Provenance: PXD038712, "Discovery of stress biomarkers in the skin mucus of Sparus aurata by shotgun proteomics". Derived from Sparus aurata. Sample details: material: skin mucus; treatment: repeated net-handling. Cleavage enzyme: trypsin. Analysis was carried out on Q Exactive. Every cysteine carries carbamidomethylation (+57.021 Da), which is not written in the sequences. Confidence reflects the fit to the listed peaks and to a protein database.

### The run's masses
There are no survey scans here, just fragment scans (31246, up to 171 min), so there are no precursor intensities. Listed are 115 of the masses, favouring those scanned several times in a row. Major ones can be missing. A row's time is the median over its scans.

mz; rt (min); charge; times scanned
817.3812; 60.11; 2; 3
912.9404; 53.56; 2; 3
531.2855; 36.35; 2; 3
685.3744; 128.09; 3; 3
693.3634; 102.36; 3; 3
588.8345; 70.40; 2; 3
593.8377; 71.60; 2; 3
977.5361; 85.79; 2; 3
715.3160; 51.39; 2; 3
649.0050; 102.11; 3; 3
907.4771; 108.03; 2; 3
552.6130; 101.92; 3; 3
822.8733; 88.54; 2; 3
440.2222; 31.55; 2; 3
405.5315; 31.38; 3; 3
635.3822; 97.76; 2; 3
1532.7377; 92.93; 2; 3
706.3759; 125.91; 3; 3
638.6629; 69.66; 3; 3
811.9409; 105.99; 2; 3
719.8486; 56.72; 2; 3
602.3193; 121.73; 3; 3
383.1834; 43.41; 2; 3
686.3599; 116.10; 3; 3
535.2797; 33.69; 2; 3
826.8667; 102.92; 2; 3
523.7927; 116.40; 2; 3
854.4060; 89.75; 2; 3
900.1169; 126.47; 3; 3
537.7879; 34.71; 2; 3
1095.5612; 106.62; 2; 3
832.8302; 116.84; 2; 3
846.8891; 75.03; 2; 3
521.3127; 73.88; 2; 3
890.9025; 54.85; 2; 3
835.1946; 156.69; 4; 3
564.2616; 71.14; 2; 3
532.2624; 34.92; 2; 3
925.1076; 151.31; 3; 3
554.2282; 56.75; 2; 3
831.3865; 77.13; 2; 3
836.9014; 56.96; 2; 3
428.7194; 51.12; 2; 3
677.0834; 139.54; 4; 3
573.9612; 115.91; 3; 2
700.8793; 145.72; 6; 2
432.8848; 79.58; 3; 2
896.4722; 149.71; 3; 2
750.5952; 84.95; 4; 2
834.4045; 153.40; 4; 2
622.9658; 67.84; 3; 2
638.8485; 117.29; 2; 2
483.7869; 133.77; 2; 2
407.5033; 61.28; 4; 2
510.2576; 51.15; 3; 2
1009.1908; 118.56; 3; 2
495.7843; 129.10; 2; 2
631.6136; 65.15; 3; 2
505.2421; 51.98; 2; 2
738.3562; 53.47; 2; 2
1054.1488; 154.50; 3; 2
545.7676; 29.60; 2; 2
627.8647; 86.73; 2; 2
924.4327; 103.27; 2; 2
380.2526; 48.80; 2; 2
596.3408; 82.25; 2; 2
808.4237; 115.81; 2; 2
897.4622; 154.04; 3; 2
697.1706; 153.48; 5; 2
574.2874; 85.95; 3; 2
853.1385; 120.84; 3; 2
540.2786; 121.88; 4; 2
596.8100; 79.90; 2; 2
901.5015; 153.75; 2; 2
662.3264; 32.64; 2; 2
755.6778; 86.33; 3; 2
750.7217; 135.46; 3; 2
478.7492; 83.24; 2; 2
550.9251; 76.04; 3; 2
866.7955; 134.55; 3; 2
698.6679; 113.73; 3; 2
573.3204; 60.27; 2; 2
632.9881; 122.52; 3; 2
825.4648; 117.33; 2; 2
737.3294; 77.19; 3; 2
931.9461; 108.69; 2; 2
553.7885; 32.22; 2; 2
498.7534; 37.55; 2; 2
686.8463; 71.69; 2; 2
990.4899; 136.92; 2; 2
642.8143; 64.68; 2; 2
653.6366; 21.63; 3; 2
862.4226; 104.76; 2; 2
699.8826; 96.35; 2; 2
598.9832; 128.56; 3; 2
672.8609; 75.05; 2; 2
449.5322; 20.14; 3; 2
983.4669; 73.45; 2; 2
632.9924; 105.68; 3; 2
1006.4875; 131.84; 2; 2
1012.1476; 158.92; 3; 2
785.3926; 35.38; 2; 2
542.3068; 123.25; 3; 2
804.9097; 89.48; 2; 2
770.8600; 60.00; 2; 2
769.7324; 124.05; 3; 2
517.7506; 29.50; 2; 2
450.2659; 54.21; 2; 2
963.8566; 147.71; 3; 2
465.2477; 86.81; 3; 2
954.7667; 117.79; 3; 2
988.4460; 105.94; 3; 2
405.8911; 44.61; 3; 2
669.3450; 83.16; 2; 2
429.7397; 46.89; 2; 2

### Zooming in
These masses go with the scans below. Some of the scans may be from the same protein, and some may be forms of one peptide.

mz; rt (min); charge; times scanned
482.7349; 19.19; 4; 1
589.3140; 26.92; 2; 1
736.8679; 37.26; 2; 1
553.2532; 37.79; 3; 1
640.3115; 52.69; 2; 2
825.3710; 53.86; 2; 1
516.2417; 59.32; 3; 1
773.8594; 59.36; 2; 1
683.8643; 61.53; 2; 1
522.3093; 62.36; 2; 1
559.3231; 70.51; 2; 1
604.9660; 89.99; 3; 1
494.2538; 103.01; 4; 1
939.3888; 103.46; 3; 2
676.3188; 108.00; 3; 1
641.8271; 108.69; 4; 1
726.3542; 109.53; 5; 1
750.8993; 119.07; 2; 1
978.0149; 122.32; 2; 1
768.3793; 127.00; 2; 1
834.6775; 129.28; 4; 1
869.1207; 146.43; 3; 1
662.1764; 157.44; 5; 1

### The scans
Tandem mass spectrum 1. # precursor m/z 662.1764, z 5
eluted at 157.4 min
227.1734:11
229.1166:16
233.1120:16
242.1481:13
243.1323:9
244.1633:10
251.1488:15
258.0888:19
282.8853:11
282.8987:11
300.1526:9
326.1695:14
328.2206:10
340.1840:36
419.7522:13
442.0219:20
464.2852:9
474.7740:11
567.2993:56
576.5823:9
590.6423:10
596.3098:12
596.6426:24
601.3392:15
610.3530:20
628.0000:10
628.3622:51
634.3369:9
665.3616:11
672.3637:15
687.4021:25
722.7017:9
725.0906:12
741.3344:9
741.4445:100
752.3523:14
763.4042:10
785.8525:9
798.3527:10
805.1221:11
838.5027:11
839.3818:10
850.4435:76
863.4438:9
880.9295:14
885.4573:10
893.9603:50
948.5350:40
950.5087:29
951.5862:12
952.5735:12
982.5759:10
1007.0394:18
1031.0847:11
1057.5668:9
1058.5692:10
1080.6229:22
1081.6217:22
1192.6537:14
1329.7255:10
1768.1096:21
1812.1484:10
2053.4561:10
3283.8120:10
Peptide call: KGELSIIPIELTLLSPCLHMLPHLHFGLK (0.99)
From: Lysine--tRNA ligase (KARS1, A0A671XL88)
Annotated peaks:
  464.2852 y4
  601.3392 y5
  948.5350 y8
  474.7740 y8^2
  1192.6537 y10
  1329.7255 y11
  665.3616 y11^2
  850.4435 y14^2
  567.2993 y14^3
  893.9603 y15^2
  596.3098 y15^3
  950.5087 y16^2
  1007.0394 y17^2
  1057.5668 y18^2
  628.3622 b6
  741.4445 b7
  838.5027 b8
  419.7522 b8^2
  951.5862 b9
  1080.6229 b10
  610.3530 b6-H2O
  227.1734 internal II
  243.1323 internal EL
  251.1488 internal LH
  258.0888 internal PC
  300.1526 internal GEL
  328.2206 internal LTL
  340.1840 internal PIE
  752.3523 internal PCLHML
  596.6426 y15^3 M+1
  1081.6217 b10 M+1

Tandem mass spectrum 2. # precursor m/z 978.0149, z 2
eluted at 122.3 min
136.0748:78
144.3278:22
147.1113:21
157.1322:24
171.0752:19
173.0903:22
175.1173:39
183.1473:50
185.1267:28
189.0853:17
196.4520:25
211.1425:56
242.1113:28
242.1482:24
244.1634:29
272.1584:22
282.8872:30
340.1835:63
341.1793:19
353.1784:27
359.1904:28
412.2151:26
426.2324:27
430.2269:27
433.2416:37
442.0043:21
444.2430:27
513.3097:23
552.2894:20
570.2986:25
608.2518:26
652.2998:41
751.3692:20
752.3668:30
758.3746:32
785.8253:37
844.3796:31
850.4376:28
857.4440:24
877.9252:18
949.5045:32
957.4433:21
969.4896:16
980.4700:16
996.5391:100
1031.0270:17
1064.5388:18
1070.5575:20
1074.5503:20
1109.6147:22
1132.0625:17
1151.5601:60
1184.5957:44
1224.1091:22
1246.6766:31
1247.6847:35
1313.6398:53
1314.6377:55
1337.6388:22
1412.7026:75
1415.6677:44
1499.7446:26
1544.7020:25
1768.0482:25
Peptide call: AISTAVVENGGVVSTHPLGF (0.99)
From: Very long-chain specific acyl-CoA dehydrogenase, mitochondrial (ACADVL, A0A671WET0)
Annotated peaks:
  433.2416 y4
  570.2986 y5
  758.3746 y7
  857.4440 y8
  1070.5575 y11
  1184.5957 y12
  1313.6398 y13
  1412.7026 y14
  185.1267 b2
  272.1584 b3
  444.2430 b5
  426.2324 b5-H2O
  157.1322 a2
  244.1634 a3
  969.4896 prec-NH3^2
  359.1904 internal STAV
  1314.6377 y13 M+1

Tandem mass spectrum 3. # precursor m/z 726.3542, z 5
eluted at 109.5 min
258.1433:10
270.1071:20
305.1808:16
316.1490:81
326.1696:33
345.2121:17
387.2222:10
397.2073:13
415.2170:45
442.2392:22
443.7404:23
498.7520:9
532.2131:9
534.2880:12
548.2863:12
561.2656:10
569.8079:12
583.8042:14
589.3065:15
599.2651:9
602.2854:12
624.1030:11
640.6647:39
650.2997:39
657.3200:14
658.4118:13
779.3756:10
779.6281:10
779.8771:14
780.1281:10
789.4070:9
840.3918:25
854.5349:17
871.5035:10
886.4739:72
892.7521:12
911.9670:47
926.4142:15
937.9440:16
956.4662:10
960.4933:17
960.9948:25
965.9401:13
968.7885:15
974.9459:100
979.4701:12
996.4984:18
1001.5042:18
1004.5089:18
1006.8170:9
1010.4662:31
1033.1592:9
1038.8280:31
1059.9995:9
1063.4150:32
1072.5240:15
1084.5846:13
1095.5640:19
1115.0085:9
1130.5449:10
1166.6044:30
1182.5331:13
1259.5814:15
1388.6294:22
Peptide call: SVEVVPIDIANKDEVAPGDYKEEEDPSLFHSAK (0.90)
From: Phosphatidylinositol transfer protein beta isoform (pitpnb, A0A671UGX7)
Annotated peaks:
  305.1808 y3
  442.2392 y4
  589.3065 y5
  886.4739 y8
  443.7404 y8^2
  1001.5042 y9
  1130.5449 y10
  1259.5814 y11
  1388.6294 y12
  840.3918 y14^2
  926.4142 y16^2
  974.9459 y17^2
  650.2997 y17^3
  1010.4662 y18^2
  1059.9995 y19^2
  892.7521 y24^3
  968.7885 y26^3
  1038.8280 y28^3
  316.1490 b3
  415.2170 b4
  965.9401 y17-H2O^2
  397.2073 b4-H2O
  387.2222 a4
  258.1433 internal KE
  270.1071 internal PGD
  326.1696 internal PID
  561.2656 internal PGDYK

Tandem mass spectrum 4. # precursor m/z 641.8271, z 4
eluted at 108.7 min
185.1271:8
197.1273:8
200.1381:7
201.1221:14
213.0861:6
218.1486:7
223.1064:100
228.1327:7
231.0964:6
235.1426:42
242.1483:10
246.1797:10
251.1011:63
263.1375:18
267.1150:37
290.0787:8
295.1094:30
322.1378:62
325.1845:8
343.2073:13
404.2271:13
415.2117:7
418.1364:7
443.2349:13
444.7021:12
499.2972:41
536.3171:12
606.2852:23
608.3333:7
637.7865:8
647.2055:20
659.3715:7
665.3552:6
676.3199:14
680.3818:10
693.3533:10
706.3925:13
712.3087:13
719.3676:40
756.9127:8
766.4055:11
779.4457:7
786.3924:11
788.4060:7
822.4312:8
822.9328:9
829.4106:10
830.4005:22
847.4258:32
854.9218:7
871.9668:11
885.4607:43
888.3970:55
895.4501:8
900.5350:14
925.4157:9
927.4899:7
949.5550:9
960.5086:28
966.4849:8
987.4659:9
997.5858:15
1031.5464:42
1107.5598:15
Peptide call: YVAACEQVMTPVHEAVVSLHPAR (0.90)
From: THO complex subunit 2 (THOC2, A0A671YRM5)
Annotated peaks:
  343.2073 y3
  680.3818 y6
  779.4457 y7
  949.5550 y9
  608.3333 y11^2
  706.3925 y13^2
  756.9127 y14^2
  822.4312 y15^2
  871.9668 y16^2
  263.1375 b2
  927.4899 y17-NH3^2
  235.1426 a2
  822.9328 y15^2 M+1

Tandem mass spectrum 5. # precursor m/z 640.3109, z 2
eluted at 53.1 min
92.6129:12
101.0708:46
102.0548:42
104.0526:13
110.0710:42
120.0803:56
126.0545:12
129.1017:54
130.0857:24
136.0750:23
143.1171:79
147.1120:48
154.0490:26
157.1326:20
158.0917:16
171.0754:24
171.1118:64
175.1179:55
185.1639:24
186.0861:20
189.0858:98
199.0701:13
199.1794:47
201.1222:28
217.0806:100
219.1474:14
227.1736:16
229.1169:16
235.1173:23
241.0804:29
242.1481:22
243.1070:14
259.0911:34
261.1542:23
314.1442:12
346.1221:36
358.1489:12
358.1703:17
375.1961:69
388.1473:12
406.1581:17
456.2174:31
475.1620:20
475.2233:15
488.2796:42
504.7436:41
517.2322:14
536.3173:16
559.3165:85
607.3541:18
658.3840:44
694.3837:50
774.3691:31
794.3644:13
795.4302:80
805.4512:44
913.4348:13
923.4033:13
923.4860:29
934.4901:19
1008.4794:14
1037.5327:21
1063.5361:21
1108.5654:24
Peptide call: SEEEFVAINNK (0.99)
From: Lysine--tRNA ligase (KARS1, A0A671XL88)
Annotated peaks:
  147.1120 y1
  261.1542 y2
  375.1961 y3
  488.2796 y4
  559.3165 y5
  658.3840 y6
  805.4512 y7
  934.4901 y8
  1063.5361 y9
  217.0806 b2
  346.1221 b3
  475.1620 b4
  129.1017 y1-H2O
  130.0857 y1-NH3
  358.1703 y3-NH3
  199.0701 b2-H2O
  189.0858 a2
  388.1473 internal EEF-H2O
  406.1581 internal EEF
  102.0548 imm. E
  120.0803 imm. F

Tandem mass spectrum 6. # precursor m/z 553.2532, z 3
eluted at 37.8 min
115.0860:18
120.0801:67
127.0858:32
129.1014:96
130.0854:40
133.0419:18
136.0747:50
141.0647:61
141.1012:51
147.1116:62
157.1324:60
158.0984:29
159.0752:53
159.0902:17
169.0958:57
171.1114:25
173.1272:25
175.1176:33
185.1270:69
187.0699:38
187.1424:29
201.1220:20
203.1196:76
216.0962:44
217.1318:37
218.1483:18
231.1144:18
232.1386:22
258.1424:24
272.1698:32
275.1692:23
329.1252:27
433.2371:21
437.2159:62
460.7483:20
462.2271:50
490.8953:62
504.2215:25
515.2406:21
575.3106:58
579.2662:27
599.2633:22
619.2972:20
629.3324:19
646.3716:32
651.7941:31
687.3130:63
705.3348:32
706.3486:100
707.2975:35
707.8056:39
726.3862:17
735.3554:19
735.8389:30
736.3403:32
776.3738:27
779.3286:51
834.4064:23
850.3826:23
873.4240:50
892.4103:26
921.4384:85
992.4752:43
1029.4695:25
Peptide call: ADPACIHICGESQAK selected as M+1 (0.90)
Annotated peaks:
  147.1116 y1
  218.1483 y2
  433.2371 y4
  619.2972 y6
  779.3286 y7
  892.4103 y8
  1029.4695 y9
  515.2406 y9^2
  651.7941 y11^2
  687.3130 y12^2
  735.8389 y13^2
  490.8953 y13^3
  187.0699 b2
  129.1014 y1-H2O
  130.0854 y1-NH3
  201.1220 y2-NH3
  159.0752 a2
  329.1252 internal PAC
  579.2662 internal PACIH
  133.0419 imm. C(cam)
  736.3403 y13^2 M+1
Likely interfering peptide: IASQMITEGR (2+, m/z 553.29): y1 175.1176, b2 185.1270, y2 232.1386, y4 462.2271, y5 575.3106, y6 706.3486, y7 834.4064, y8 921.4384, y9 992.4752

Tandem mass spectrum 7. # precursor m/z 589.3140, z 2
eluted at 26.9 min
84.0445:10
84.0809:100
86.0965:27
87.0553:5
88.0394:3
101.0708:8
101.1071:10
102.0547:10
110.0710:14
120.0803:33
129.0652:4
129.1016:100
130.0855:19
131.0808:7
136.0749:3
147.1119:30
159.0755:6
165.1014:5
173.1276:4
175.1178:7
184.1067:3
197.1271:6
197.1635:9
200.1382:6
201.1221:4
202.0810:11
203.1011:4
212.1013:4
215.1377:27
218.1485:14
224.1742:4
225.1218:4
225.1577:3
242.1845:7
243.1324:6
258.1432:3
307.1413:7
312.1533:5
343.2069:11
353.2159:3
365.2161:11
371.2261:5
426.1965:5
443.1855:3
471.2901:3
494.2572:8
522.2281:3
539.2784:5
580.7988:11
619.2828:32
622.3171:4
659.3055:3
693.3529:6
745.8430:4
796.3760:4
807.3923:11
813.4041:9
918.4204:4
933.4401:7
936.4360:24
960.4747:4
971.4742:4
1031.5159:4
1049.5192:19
Peptide call: KLENAQEFAK (0.99)
From: Trans-1,2-dihydrobenzene-1,2-diol dehydrogenase (LOC115580858, A0A671VNL1)
Annotated peaks:
  147.1119 y1
  218.1485 y2
  365.2161 y3
  494.2572 y4
  622.3171 y5
  693.3529 y6
  807.3923 y7
  936.4360 y8
  1049.5192 y9
  242.1845 b2
  371.2261 b3
  813.4041 b7
  960.4747 b8
  1031.5159 b9
  129.1016 y1-H2O
  130.0855 y1-NH3
  200.1382 y2-H2O
  201.1221 y2-NH3
  918.4204 y8-H2O
  224.1742 b2-H2O
  225.1577 b2-NH3
  353.2159 b3-H2O
  539.2784 b5-NH3
  796.3760 b7-NH3
  101.1071 a1
  580.7988 prec-NH3^2
  443.1855 internal ENAQ
  84.0445 imm. E-H2O
  84.0809 imm. K-NH3
  86.0965 imm. L/I
  87.0553 imm. N
  101.0708 imm. Q
  102.0547 imm. E
  120.0803 imm. F

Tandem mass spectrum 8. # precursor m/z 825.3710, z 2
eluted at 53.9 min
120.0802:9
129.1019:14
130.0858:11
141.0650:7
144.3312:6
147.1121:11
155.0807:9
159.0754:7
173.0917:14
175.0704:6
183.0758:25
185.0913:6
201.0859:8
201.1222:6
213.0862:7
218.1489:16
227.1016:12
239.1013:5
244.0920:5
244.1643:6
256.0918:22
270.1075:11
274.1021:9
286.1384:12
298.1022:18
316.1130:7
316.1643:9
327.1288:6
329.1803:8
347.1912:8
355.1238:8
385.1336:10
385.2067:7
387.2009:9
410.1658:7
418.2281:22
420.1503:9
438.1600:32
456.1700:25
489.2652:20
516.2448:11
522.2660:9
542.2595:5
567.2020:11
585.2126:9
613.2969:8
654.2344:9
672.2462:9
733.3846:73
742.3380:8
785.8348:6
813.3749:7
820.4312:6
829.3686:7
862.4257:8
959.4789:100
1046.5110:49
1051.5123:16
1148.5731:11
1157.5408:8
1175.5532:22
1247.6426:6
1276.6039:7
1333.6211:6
Peptide call: not identified

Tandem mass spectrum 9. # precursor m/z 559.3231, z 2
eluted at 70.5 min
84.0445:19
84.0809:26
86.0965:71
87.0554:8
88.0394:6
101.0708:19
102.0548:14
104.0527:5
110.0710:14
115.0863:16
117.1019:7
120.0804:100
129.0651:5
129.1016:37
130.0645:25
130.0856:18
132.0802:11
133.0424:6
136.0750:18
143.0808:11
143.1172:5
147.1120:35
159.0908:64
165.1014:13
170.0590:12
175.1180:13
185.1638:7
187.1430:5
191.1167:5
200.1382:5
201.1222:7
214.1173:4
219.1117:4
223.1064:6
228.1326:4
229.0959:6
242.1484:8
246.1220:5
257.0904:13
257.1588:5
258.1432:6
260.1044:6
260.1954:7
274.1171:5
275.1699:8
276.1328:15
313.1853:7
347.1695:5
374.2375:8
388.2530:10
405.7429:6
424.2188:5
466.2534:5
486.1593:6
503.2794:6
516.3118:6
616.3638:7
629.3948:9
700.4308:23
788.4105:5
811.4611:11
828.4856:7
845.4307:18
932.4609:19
Peptide call: AAFQALQLQK (0.99)
From: Leucine rich repeat and sterile alpha motif containing 1 (LRSAM1, A0A671V291)
Annotated peaks:
  147.1120 y1
  275.1699 y2
  388.2530 y3
  516.3118 y4
  629.3948 y5
  700.4308 y6
  828.4856 y7
  143.0808 b2
  129.1016 y1-H2O
  130.0856 y1-NH3
  257.1588 y2-H2O
  258.1432 y2-NH3
  811.4611 y7-NH3
  115.0863 a2
  313.1853 internal QAL
  347.1695 internal AFQ
  84.0445 imm. Q-NH3
  84.0809 imm. K-NH3
  86.0965 imm. L/I
  101.0708 imm. Q
  120.0804 imm. F
Likely interfering peptide: WSGGDLENLK (2+, m/z 559.78): y2 260.1954, b2 274.1171, y3 374.2375, y4 503.2794, y5 616.3638, y7 788.4105, y8 845.4307, y9 932.4609

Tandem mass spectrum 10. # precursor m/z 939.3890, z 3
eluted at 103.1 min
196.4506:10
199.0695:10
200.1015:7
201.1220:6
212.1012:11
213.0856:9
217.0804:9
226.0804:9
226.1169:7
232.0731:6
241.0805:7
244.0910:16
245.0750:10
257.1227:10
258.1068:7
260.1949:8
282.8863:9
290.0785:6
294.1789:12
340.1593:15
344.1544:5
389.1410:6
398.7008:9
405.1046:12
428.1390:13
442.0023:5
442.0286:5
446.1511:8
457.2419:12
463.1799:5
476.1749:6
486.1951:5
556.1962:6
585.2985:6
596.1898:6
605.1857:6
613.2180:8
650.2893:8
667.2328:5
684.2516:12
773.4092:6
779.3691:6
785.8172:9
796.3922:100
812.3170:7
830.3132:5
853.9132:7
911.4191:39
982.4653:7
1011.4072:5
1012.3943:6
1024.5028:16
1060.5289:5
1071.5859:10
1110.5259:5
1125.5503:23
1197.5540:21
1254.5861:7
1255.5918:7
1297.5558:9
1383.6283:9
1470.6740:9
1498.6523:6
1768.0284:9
Peptide call: ESNDQGAQQACEDEETLDPNQYFK (0.99)
From: Lysine--tRNA ligase (KARS1, A0A671XL88)
Annotated peaks:
  294.1789 y2
  457.2419 y3
  585.2985 y4
  796.3922 y6
  398.7008 y6^2
  911.4191 y7
  1024.5028 y8
  1125.5503 y9
  1254.5861 y10
  1383.6283 y11
  1498.6523 y12
  217.0804 b2
  446.1511 b4
  830.3132 b8
  779.3691 y6-NH3
  199.0695 b2-H2O
  428.1390 b4-H2O
  556.1962 b5-H2O
  613.2180 b6-H2O
  684.2516 b7-H2O
  812.3170 b8-H2O
  1011.4072 b10-H2O
  1012.3943 b10-NH3
  200.1015 internal AQ
  212.1012 internal PN
  213.0856 internal DP
  232.0731 internal AC
  244.0910 internal DQ
  245.0750 internal ED
  257.1227 internal QQ
  290.0785 internal CE
  340.1593 internal PNQ
  405.1046 internal CED
  650.2893 internal PNQYF
  1255.5918 y10 M+1

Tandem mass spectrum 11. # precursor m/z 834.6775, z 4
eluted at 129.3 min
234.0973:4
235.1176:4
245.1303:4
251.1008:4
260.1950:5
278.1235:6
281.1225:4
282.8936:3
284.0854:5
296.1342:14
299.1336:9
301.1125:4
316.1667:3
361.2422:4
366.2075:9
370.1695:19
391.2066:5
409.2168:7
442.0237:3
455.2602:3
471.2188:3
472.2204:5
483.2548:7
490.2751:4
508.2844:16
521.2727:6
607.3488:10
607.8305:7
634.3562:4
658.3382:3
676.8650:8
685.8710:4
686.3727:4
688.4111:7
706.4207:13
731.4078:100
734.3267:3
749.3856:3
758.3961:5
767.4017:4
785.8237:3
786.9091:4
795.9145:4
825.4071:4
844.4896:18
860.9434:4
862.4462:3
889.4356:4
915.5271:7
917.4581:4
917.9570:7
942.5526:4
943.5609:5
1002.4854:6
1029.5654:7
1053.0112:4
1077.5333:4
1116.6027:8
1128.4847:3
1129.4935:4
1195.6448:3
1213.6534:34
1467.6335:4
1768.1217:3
Peptide call: GHTLVVVPHLTESYGQDTSTPSNAIPLCTLK (0.99)
From: E1 ubiquitin-activating enzyme (uba7, A0A671XK77)
Annotated peaks:
  260.1950 y2
  361.2422 y3
  521.2727 y4
  634.3562 y5
  731.4078 y6
  366.2075 y6^2
  844.4896 y7
  915.5271 y8
  1029.5654 y9
  1116.6027 y10
  1213.6534 y11
  296.1342 b3
  409.2168 b4
  508.2844 b5
  607.3488 b6
  706.4207 b7
  685.8710 b13^2
  767.4017 b14^2
  795.9145 b15^2
  917.4581 b17^2
  1195.6448 y11-H2O
  278.1235 b3-H2O
  391.2066 b4-H2O
  490.2751 b5-H2O
  688.4111 b7-H2O
  676.8650 b13-H2O^2
  758.3961 b14-H2O^2
  786.9091 b15-H2O^2
  1002.4854 b19-H2O^2
  1053.0112 b20-H2O^2
  235.1176 internal PH
  251.1008 internal SY
  281.1225 internal PSN-H2O
  299.1336 internal PSN
  301.1125 internal GQD
  370.1695 internal PSNA
  472.2204 internal PLCT
  483.2548 internal PSNAI
  686.3727 b13^2 M+1
  917.9570 b17^2 M+1

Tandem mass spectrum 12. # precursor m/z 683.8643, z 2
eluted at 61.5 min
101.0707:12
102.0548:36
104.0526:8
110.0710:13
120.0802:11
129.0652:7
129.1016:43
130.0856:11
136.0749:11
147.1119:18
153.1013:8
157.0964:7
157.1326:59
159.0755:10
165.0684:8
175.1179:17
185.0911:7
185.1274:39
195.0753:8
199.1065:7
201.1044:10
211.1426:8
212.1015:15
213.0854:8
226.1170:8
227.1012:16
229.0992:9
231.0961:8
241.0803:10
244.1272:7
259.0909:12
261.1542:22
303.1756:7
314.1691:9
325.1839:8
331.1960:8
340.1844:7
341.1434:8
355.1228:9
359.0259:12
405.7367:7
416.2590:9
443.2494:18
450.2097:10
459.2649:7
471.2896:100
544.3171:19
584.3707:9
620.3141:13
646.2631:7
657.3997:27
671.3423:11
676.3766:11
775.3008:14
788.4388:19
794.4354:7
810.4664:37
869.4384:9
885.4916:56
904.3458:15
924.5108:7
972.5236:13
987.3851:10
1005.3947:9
Peptide call: AIEENPEIPLNK (0.99)
From: THO complex subunit 2 (THOC2, A0A671YRM5)
Annotated peaks:
  147.1119 y1
  261.1542 y2
  471.2896 y4
  584.3707 y5
  810.4664 y7
  405.7367 y7^2
  924.5108 y8
  185.1274 b2
  314.1691 b3
  129.1016 y1-H2O
  130.0856 y1-NH3
  244.1272 y2-NH3
  157.1326 a2
  325.1839 internal PLN
  340.1844 internal PEI
  341.1434 internal ENP
  102.0548 imm. E
Likely interfering peptide: KGTDDEEETASPMLQIQR (3+, m/z 683.32): y1 175.1179, y2 303.1756, y3 416.2590, y4 544.3171, b6 646.2631, y5 657.3997, b7 775.3008, y6 788.4388, y7 885.4916, b8 904.3458, y8 972.5236, b9 1005.3947

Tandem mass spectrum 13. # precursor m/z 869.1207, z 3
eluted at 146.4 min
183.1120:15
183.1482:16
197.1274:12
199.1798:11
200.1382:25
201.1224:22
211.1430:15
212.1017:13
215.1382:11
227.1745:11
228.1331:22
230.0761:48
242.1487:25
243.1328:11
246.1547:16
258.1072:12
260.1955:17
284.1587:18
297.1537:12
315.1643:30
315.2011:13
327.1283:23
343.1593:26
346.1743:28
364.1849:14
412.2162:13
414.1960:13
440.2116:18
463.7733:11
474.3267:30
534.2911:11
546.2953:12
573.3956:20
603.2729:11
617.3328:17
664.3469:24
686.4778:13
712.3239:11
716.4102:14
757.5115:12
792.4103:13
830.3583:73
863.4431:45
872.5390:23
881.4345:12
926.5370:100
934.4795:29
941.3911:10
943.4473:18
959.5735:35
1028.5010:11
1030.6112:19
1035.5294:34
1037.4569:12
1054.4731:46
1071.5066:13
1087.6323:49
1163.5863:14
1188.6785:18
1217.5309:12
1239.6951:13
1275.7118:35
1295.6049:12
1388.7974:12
Peptide call: DGGIASNPDNIYLSTGASDAIVTILK (0.99)
From: alanine transaminase (B6A7X7)
Annotated peaks:
  260.1955 y2
  474.3267 y4
  573.3956 y5
  686.4778 y6
  757.5115 y7
  872.5390 y8
  959.5735 y9
  1030.6112 y10
  1087.6323 y11
  1188.6785 y12
  1275.7118 y13
  1388.7974 y14
  230.0761 b3
  343.1593 b4
  414.1960 b5
  712.3239 b8
  941.3911 b10
  1054.4731 b11
  1217.5309 b12
  1037.4569 b11-NH3
  315.1643 a4
  863.4431 prec-NH3^3
  228.1331 internal GGI
  242.1487 internal GIA
  327.1283 internal NPD
  346.1743 internal YLS-H2O
  364.1849 internal YLS
  440.2116 internal PDNI
  603.2729 internal PDNIY

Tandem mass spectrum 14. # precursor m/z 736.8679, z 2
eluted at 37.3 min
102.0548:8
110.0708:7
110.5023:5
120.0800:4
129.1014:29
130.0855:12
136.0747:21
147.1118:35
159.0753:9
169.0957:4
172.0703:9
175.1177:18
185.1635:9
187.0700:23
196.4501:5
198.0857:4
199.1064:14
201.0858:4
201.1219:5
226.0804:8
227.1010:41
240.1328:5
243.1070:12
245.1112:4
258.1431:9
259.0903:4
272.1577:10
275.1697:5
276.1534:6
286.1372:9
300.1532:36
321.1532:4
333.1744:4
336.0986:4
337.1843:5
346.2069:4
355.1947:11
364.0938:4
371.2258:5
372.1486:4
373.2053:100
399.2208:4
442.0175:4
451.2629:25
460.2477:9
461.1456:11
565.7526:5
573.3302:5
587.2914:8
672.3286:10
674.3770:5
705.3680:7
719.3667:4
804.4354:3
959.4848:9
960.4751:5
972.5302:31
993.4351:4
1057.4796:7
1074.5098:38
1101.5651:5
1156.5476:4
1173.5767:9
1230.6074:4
Peptide call: NGAEEPAVTATVGEK (0.99)
From: tRNA (guanine(26)-N(2))-dimethyltransferase (TRMT1, A0A671TKZ8)
Annotated peaks:
  147.1118 y1
  276.1534 y2
  333.1744 y3
  705.3680 y7
  804.4354 y8
  972.5302 y10
  1101.5651 y11
  1230.6074 y12
  172.0703 b2
  243.1070 b3
  372.1486 b4
  129.1014 y1-H2O
  130.0855 y1-NH3
  258.1431 y2-H2O
  226.0804 b3-NH3
  272.1577 internal AVT
  286.1372 internal VGE
  373.2053 internal VTAT
  102.0548 imm. E

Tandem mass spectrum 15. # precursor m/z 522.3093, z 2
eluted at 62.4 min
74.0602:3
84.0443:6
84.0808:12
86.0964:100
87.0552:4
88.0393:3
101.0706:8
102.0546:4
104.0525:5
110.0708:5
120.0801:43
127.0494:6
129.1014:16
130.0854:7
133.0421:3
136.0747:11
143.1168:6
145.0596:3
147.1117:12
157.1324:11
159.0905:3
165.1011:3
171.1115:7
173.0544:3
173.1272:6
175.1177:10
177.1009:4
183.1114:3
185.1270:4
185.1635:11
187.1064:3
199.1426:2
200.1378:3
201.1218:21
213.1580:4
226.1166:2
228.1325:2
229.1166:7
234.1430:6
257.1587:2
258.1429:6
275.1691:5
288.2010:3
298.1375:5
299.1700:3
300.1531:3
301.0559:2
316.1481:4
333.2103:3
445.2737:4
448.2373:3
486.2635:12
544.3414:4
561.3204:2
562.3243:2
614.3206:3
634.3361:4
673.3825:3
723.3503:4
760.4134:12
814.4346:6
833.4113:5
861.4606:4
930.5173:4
Peptide call: LGISEVGIQK (0.99)
From: Leucine rich repeat and sterile alpha motif containing 1 (LRSAM1, A0A671V291)
Annotated peaks:
  147.1117 y1
  275.1691 y2
  445.2737 y4
  544.3414 y5
  673.3825 y6
  760.4134 y7
  930.5173 y9
  171.1115 b2
  129.1014 y1-H2O
  130.0854 y1-NH3
  257.1587 y2-H2O
  258.1429 y2-NH3
  143.1168 a2
  298.1375 internal SEV-H2O
  299.1700 internal GIQ
  316.1481 internal SEV
  84.0443 imm. E-H2O
  84.0808 imm. K-NH3
  86.0964 imm. L/I
  101.0706 imm. Q
  102.0546 imm. E

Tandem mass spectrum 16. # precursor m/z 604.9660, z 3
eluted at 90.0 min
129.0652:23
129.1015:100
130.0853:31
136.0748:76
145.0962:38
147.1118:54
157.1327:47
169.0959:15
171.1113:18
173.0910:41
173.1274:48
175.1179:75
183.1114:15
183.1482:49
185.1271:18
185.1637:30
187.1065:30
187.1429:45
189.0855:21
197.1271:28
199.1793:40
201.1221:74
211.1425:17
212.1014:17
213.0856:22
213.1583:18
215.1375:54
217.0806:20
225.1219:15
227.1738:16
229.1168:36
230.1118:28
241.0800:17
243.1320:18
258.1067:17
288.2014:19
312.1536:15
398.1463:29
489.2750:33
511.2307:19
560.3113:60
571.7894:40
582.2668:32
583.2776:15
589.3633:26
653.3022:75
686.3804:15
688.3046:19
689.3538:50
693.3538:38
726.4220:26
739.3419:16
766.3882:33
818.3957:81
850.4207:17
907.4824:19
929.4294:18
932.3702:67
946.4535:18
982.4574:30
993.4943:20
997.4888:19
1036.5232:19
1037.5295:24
Peptide call: MEHLAAITQEEANSLR (0.99)
From: Leucine rich repeat and sterile alpha motif containing 1 (LRSAM1, A0A671V291)
Annotated peaks:
  175.1179 y1
  288.2014 y2
  489.2750 y4
  560.3113 y5
  689.3538 y6
  818.3957 y7
  946.4535 y8
  398.1463 b3
  511.2307 b4
  582.2668 b5
  653.3022 b6
  766.3882 b7
  929.4294 y8-NH3
  571.7894 y10-H2O^2

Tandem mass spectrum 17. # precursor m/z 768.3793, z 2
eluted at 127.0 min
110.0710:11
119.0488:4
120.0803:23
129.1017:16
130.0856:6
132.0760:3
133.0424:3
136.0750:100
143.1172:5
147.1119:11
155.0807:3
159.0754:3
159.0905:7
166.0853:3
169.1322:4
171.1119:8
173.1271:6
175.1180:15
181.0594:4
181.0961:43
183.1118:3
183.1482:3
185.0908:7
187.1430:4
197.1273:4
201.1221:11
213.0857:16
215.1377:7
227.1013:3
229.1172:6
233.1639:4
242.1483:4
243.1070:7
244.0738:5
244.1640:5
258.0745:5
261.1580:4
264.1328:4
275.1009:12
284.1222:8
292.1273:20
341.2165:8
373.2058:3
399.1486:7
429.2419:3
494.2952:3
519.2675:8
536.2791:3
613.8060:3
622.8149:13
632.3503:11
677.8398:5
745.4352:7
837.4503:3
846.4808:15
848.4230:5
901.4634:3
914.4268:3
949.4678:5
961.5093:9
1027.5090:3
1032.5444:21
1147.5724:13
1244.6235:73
Peptide call: YQPDADTLLNMVR (0.99)
From: E1 ubiquitin-activating enzyme (uba7, A0A671XK77)
Annotated peaks:
  175.1180 y1
  519.2675 y4
  632.3503 y5
  745.4352 y6
  846.4808 y7
  961.5093 y8
  1032.5444 y9
  1147.5724 y10
  1244.6235 y11
  622.8149 y11^2
  292.1273 b2
  613.8060 y11-H2O^2
  677.8398 y12-H2O^2
  275.1009 b2-NH3
  264.1328 a2
  185.0908 internal PD-CO
  187.1430 internal TL-CO
  197.1273 internal TL-H2O
  213.0857 internal PD
  215.1377 internal TL
  284.1222 internal PDA
  341.2165 internal LLN
  399.1486 internal PDAD
  136.0750 imm. Y

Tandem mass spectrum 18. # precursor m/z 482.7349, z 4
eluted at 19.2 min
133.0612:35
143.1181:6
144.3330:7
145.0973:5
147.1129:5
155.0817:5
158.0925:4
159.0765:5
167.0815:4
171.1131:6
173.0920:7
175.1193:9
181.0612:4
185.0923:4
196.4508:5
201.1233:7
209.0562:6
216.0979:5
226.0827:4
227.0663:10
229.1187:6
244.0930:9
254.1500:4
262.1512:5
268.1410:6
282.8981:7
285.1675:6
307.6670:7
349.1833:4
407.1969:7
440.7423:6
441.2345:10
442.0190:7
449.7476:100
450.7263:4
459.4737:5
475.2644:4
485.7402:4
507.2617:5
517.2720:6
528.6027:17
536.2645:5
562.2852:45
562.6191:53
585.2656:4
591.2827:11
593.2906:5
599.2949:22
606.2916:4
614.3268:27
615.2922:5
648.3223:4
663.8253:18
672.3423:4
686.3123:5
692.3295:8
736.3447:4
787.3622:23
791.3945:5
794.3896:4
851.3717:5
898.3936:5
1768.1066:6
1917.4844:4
Peptide call: DQTTRPSEDQRPPASSR (0.99)
From: Replication stress response regulator SDE2 (sde2, A0A671TH86)
Annotated peaks:
  175.1193 y1
  262.1512 y2
  349.1833 y3
  517.2720 y5
  614.3268 y6
  307.6670 y6^2
  449.7476 y8^2
  507.2617 y9^2
  615.2922 y11^2
  663.8253 y12^2
  528.6027 y14^3
  562.2852 y15^3
  244.0930 b2
  158.0925 y1-NH3
  440.7423 y8-H2O^2
  441.2345 y8-NH3^2
  606.2916 y11-H2O^2
  226.0827 b2-H2O
  227.0663 b2-NH3
  898.3936 b8-NH3
  216.0979 a2
  159.0765 internal AS
  167.0815 internal PS-H2O
  185.0923 internal PS
  285.1675 internal QR
  562.6191 y15^3 M+1

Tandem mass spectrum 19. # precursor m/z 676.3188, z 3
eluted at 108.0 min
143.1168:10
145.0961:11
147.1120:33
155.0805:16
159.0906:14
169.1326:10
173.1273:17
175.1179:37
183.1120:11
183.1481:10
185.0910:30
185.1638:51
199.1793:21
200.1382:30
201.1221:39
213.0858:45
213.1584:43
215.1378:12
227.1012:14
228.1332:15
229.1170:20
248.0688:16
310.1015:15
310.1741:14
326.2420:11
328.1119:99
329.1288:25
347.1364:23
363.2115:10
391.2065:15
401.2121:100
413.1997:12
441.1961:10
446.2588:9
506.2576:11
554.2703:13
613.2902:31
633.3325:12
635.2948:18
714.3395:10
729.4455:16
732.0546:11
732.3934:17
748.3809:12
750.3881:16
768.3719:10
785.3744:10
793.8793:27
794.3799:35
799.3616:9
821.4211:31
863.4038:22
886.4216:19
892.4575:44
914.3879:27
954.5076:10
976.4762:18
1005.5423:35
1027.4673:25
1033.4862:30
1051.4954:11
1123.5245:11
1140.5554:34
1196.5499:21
Peptide call: DPDLPGVHYFTATPDPER (0.99)
From: Secernin 3 (SCRN3, A0A671YHA2)
Annotated peaks:
  175.1179 y1
  401.2121 y3
  613.2902 y5
  714.3395 y6
  785.3744 y7
  886.4216 y8
  1033.4862 y9
  1196.5499 y10
  793.8793 y14^2
  213.0858 b2
  328.1119 b3
  441.1961 b4
  310.1015 b3-H2O
  1123.5245 b10-H2O
  185.0910 a2
  413.1997 a4
  391.2065 internal PGVH
  554.2703 internal PGVHY
  794.3799 y14^2 M+1

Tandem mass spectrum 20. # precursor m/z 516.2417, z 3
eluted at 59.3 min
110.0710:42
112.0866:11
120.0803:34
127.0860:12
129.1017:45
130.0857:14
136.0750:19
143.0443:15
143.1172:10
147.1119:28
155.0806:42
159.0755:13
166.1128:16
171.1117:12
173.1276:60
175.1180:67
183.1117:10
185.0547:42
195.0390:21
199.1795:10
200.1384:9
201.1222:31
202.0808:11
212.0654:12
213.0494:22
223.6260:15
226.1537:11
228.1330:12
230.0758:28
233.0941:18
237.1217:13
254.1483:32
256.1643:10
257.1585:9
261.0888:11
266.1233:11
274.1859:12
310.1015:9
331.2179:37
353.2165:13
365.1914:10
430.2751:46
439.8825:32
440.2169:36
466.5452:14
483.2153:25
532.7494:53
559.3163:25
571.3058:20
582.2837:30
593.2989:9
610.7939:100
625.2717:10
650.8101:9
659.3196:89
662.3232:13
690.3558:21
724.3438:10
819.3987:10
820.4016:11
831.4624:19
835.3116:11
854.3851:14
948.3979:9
Peptide call: DNPGVVLCMDDRR (0.99)
From: E1 ubiquitin-activating enzyme (uba7, A0A671XK77)
Annotated peaks:
  175.1180 y1
  331.2179 y2
  166.1128 y2^2
  223.6260 y3^2
  532.7494 y8^2
  610.7939 y10^2
  659.3196 y11^2
  439.8825 y11^3
  230.0758 b2
  483.2153 b5
  582.2837 b6
  835.3116 y6-NH3
  948.3979 y7-NH3
  650.8101 y11-NH3^2
  212.0654 b2-H2O
  213.0494 b2-NH3
  310.1015 b3-NH3
  202.0808 a2
  254.1483 internal PGV
  256.1643 internal GVV
  353.2165 internal PGVV
  112.0866 imm. R-NH3
  440.2169 y11^3 M+1
Likely interfering peptide: MEVHQVEMEGVVR (3+, m/z 514.92): b2 261.0888, y2 274.1859, y4 430.2751, y5 559.3163, b5 625.2717, y6 690.3558, b6 724.3438, y7 819.3987

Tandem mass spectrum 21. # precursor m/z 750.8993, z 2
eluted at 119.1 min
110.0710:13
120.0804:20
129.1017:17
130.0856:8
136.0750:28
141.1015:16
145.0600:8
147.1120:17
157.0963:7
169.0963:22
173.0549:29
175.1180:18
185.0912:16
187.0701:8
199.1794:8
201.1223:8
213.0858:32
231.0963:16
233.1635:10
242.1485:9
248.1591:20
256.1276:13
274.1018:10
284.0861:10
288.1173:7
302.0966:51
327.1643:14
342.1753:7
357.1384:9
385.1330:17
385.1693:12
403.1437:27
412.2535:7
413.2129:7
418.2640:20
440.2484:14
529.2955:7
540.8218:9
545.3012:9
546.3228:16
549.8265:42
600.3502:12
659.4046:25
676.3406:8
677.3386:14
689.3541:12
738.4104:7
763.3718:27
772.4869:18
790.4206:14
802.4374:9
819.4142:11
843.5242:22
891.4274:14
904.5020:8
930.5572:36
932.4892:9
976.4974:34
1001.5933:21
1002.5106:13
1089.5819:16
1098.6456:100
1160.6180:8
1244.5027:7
Peptide call: DGETPASAIIQGITK (0.99)
From: E1 ubiquitin-activating enzyme (uba7, A0A671XK77)
Annotated peaks:
  147.1120 y1
  248.1591 y2
  418.2640 y4
  546.3228 y5
  659.4046 y6
  772.4869 y7
  843.5242 y8
  930.5572 y9
  1001.5933 y10
  1098.6456 y11
  549.8265 y11^2
  600.3502 y12^2
  173.0549 b2
  302.0966 b3
  403.1437 b4
  129.1017 y1-H2O
  130.0856 y1-NH3
  529.2955 y5-NH3
  540.8218 y11-H2O^2
  284.0861 b3-H2O
  385.1330 b4-H2O
  145.0600 a2
  274.1018 a3
  141.1015 internal PA-CO
  169.0963 internal PA
  187.0701 internal GE
  213.0858 internal ET-H2O
  231.0963 internal ET
  242.1485 internal IQ
  256.1276 internal PAS
  288.1173 internal GET
  327.1643 internal PASA
  385.1693 internal GETP
  412.2535 internal IIQG
  440.2484 internal PASAI

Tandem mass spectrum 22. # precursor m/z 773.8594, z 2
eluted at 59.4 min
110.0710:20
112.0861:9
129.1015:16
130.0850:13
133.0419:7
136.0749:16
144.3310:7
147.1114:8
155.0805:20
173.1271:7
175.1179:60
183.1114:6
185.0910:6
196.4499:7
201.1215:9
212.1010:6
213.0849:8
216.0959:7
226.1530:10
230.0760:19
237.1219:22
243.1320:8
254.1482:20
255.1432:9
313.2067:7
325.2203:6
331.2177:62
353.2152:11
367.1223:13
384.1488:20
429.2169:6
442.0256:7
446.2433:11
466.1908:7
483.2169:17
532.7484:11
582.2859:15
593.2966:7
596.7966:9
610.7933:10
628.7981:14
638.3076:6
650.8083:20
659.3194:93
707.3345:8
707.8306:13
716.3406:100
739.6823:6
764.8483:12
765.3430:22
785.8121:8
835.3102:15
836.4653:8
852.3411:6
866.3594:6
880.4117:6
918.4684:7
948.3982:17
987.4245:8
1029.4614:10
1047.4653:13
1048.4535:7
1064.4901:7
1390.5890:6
The same neutral mass as scan 20, at another charge and at about the same time. The peaks in common include scan 20's b2, b5, b6, y1, y2, y8^2, y10^2 and y11^2.
Peptide call: DNPGVVLCMDDRR (0.99)
From: E1 ubiquitin-activating enzyme (uba7, A0A671XK77)
Annotated peaks:
  175.1179 y1
  331.2177 y2
  446.2433 y3
  852.3411 y6
  1064.4901 y8
  532.7484 y8^2
  610.7933 y10^2
  659.3194 y11^2
  716.3406 y12^2
  230.0760 b2
  384.1488 b4
  483.2169 b5
  582.2859 b6
  313.2067 y2-H2O
  429.2169 y3-NH3
  835.3102 y6-NH3
  948.3982 y7-NH3
  1047.4653 y8-NH3
  650.8083 y11-NH3^2
  707.3345 y12-H2O^2
  707.8306 y12-NH3^2
  367.1223 b4-NH3
  466.1908 b5-NH3
  764.8483 prec-H2O^2
  765.3430 prec-NH3^2
  155.0805 internal PG
  212.1010 internal NP
  254.1482 internal PGV
  353.2152 internal PGVV
  112.0861 imm. R-NH3
  133.0419 imm. C(cam)

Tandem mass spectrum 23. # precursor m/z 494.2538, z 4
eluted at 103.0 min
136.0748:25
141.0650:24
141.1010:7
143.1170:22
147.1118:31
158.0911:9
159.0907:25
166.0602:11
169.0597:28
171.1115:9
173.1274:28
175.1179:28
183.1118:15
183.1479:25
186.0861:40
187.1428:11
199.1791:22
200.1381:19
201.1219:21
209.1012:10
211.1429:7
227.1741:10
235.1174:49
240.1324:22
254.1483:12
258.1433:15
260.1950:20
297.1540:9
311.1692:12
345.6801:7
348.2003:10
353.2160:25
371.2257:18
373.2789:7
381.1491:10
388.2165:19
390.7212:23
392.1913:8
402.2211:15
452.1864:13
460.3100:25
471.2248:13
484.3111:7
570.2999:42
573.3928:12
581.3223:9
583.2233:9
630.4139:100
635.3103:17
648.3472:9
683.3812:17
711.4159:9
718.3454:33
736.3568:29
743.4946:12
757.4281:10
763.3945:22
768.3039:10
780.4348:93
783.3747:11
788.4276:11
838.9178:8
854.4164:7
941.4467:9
Peptide call: ANIGDAHAMGQKPITFFR (0.90)
From: alanine transaminase (B6A7X7)
Annotated peaks:
  175.1179 y1
  570.2999 y4
  683.3812 y5
  780.4348 y6
  390.7212 y6^2
  648.3472 y11^2
  186.0861 b2
  169.0597 b2-NH3
  158.0911 a2
  381.1491 internal GDAH

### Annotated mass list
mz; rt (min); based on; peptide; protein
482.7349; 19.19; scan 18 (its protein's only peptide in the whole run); DQTTRPSEDQRPPASSR; sde2 (rests on one peptide)
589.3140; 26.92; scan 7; KLENAQEFAK; Trans-1,2-dihydrobenzene-1,2-diol dehydrogenase (A0A671VNL1)
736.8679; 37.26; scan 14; NGAEEPAVTATVGEK; TRMT1
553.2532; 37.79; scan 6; ADPACIHICGESQAK selected as M+1; -
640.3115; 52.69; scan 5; SEEEFVAINNK; KARS1
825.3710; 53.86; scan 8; unassigned; -
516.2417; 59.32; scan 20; DNPGVVLCMDDRR; uba7
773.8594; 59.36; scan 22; DNPGVVLCMDDRR; uba7
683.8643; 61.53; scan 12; AIEENPEIPLNK; THOC2
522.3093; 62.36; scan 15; LGISEVGIQK; LRSAM1
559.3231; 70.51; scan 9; AAFQALQLQK; LRSAM1
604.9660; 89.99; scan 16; MEHLAAITQEEANSLR; LRSAM1
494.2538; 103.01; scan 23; ANIGDAHAMGQKPITFFR; alanine transaminase (B6A7X7)
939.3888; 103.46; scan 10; ESNDQGAQQACEDEETLDPNQYFK; KARS1
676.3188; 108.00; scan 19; DPDLPGVHYFTATPDPER; SCRN3
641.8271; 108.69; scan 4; YVAACEQVMTPVHEAVVSLHPAR; THOC2
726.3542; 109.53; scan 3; SVEVVPIDIANKDEVAPGDYKEEEDPSLFHSAK; pitpnb
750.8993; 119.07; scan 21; DGETPASAIIQGITK; uba7
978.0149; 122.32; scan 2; AISTAVVENGGVVSTHPLGF; ACADVL
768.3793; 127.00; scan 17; YQPDADTLLNMVR; uba7
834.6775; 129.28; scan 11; GHTLVVVPHLTESYGQDTSTPSNAIPLCTLK; uba7
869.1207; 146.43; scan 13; DGGIASNPDNIYLSTGASDAIVTILK; alanine transaminase (B6A7X7)
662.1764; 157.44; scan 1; KGELSIIPIELTLLSPCLHMLPHLHFGLK; KARS1

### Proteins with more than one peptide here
- Scans 1, 5 and 10: 3 peptides of Lysine--tRNA ligase (KARS1, A0A671XL88). These scans cover residues 43-66, 153-163 and 181-209 of its 577 residues.
- Scans 4 and 12: 2 peptides of THO complex subunit 2 (THOC2, A0A671YRM5). These scans cover residues 748-770 and 811-822 of its 1415 residues.
- Scans 9, 15 and 16: 3 peptides of Leucine rich repeat and sterile alpha motif containing 1 (LRSAM1, A0A671V291). These scans cover residues 358-373, 447-456 and 603-612 of its 732 residues.
- Scans 11, 17, 20, 21 and 22: 4 peptides of E1 ubiquitin-activating enzyme (uba7, A0A671XK77). These scans cover residues 166-193, 306-318 and 556-586 of its 1012 residues.
- Scans 13 and 23: 2 peptides of alanine transaminase (B6A7X7). These scans cover residues 84-101 and 162-187 of its 514 residues.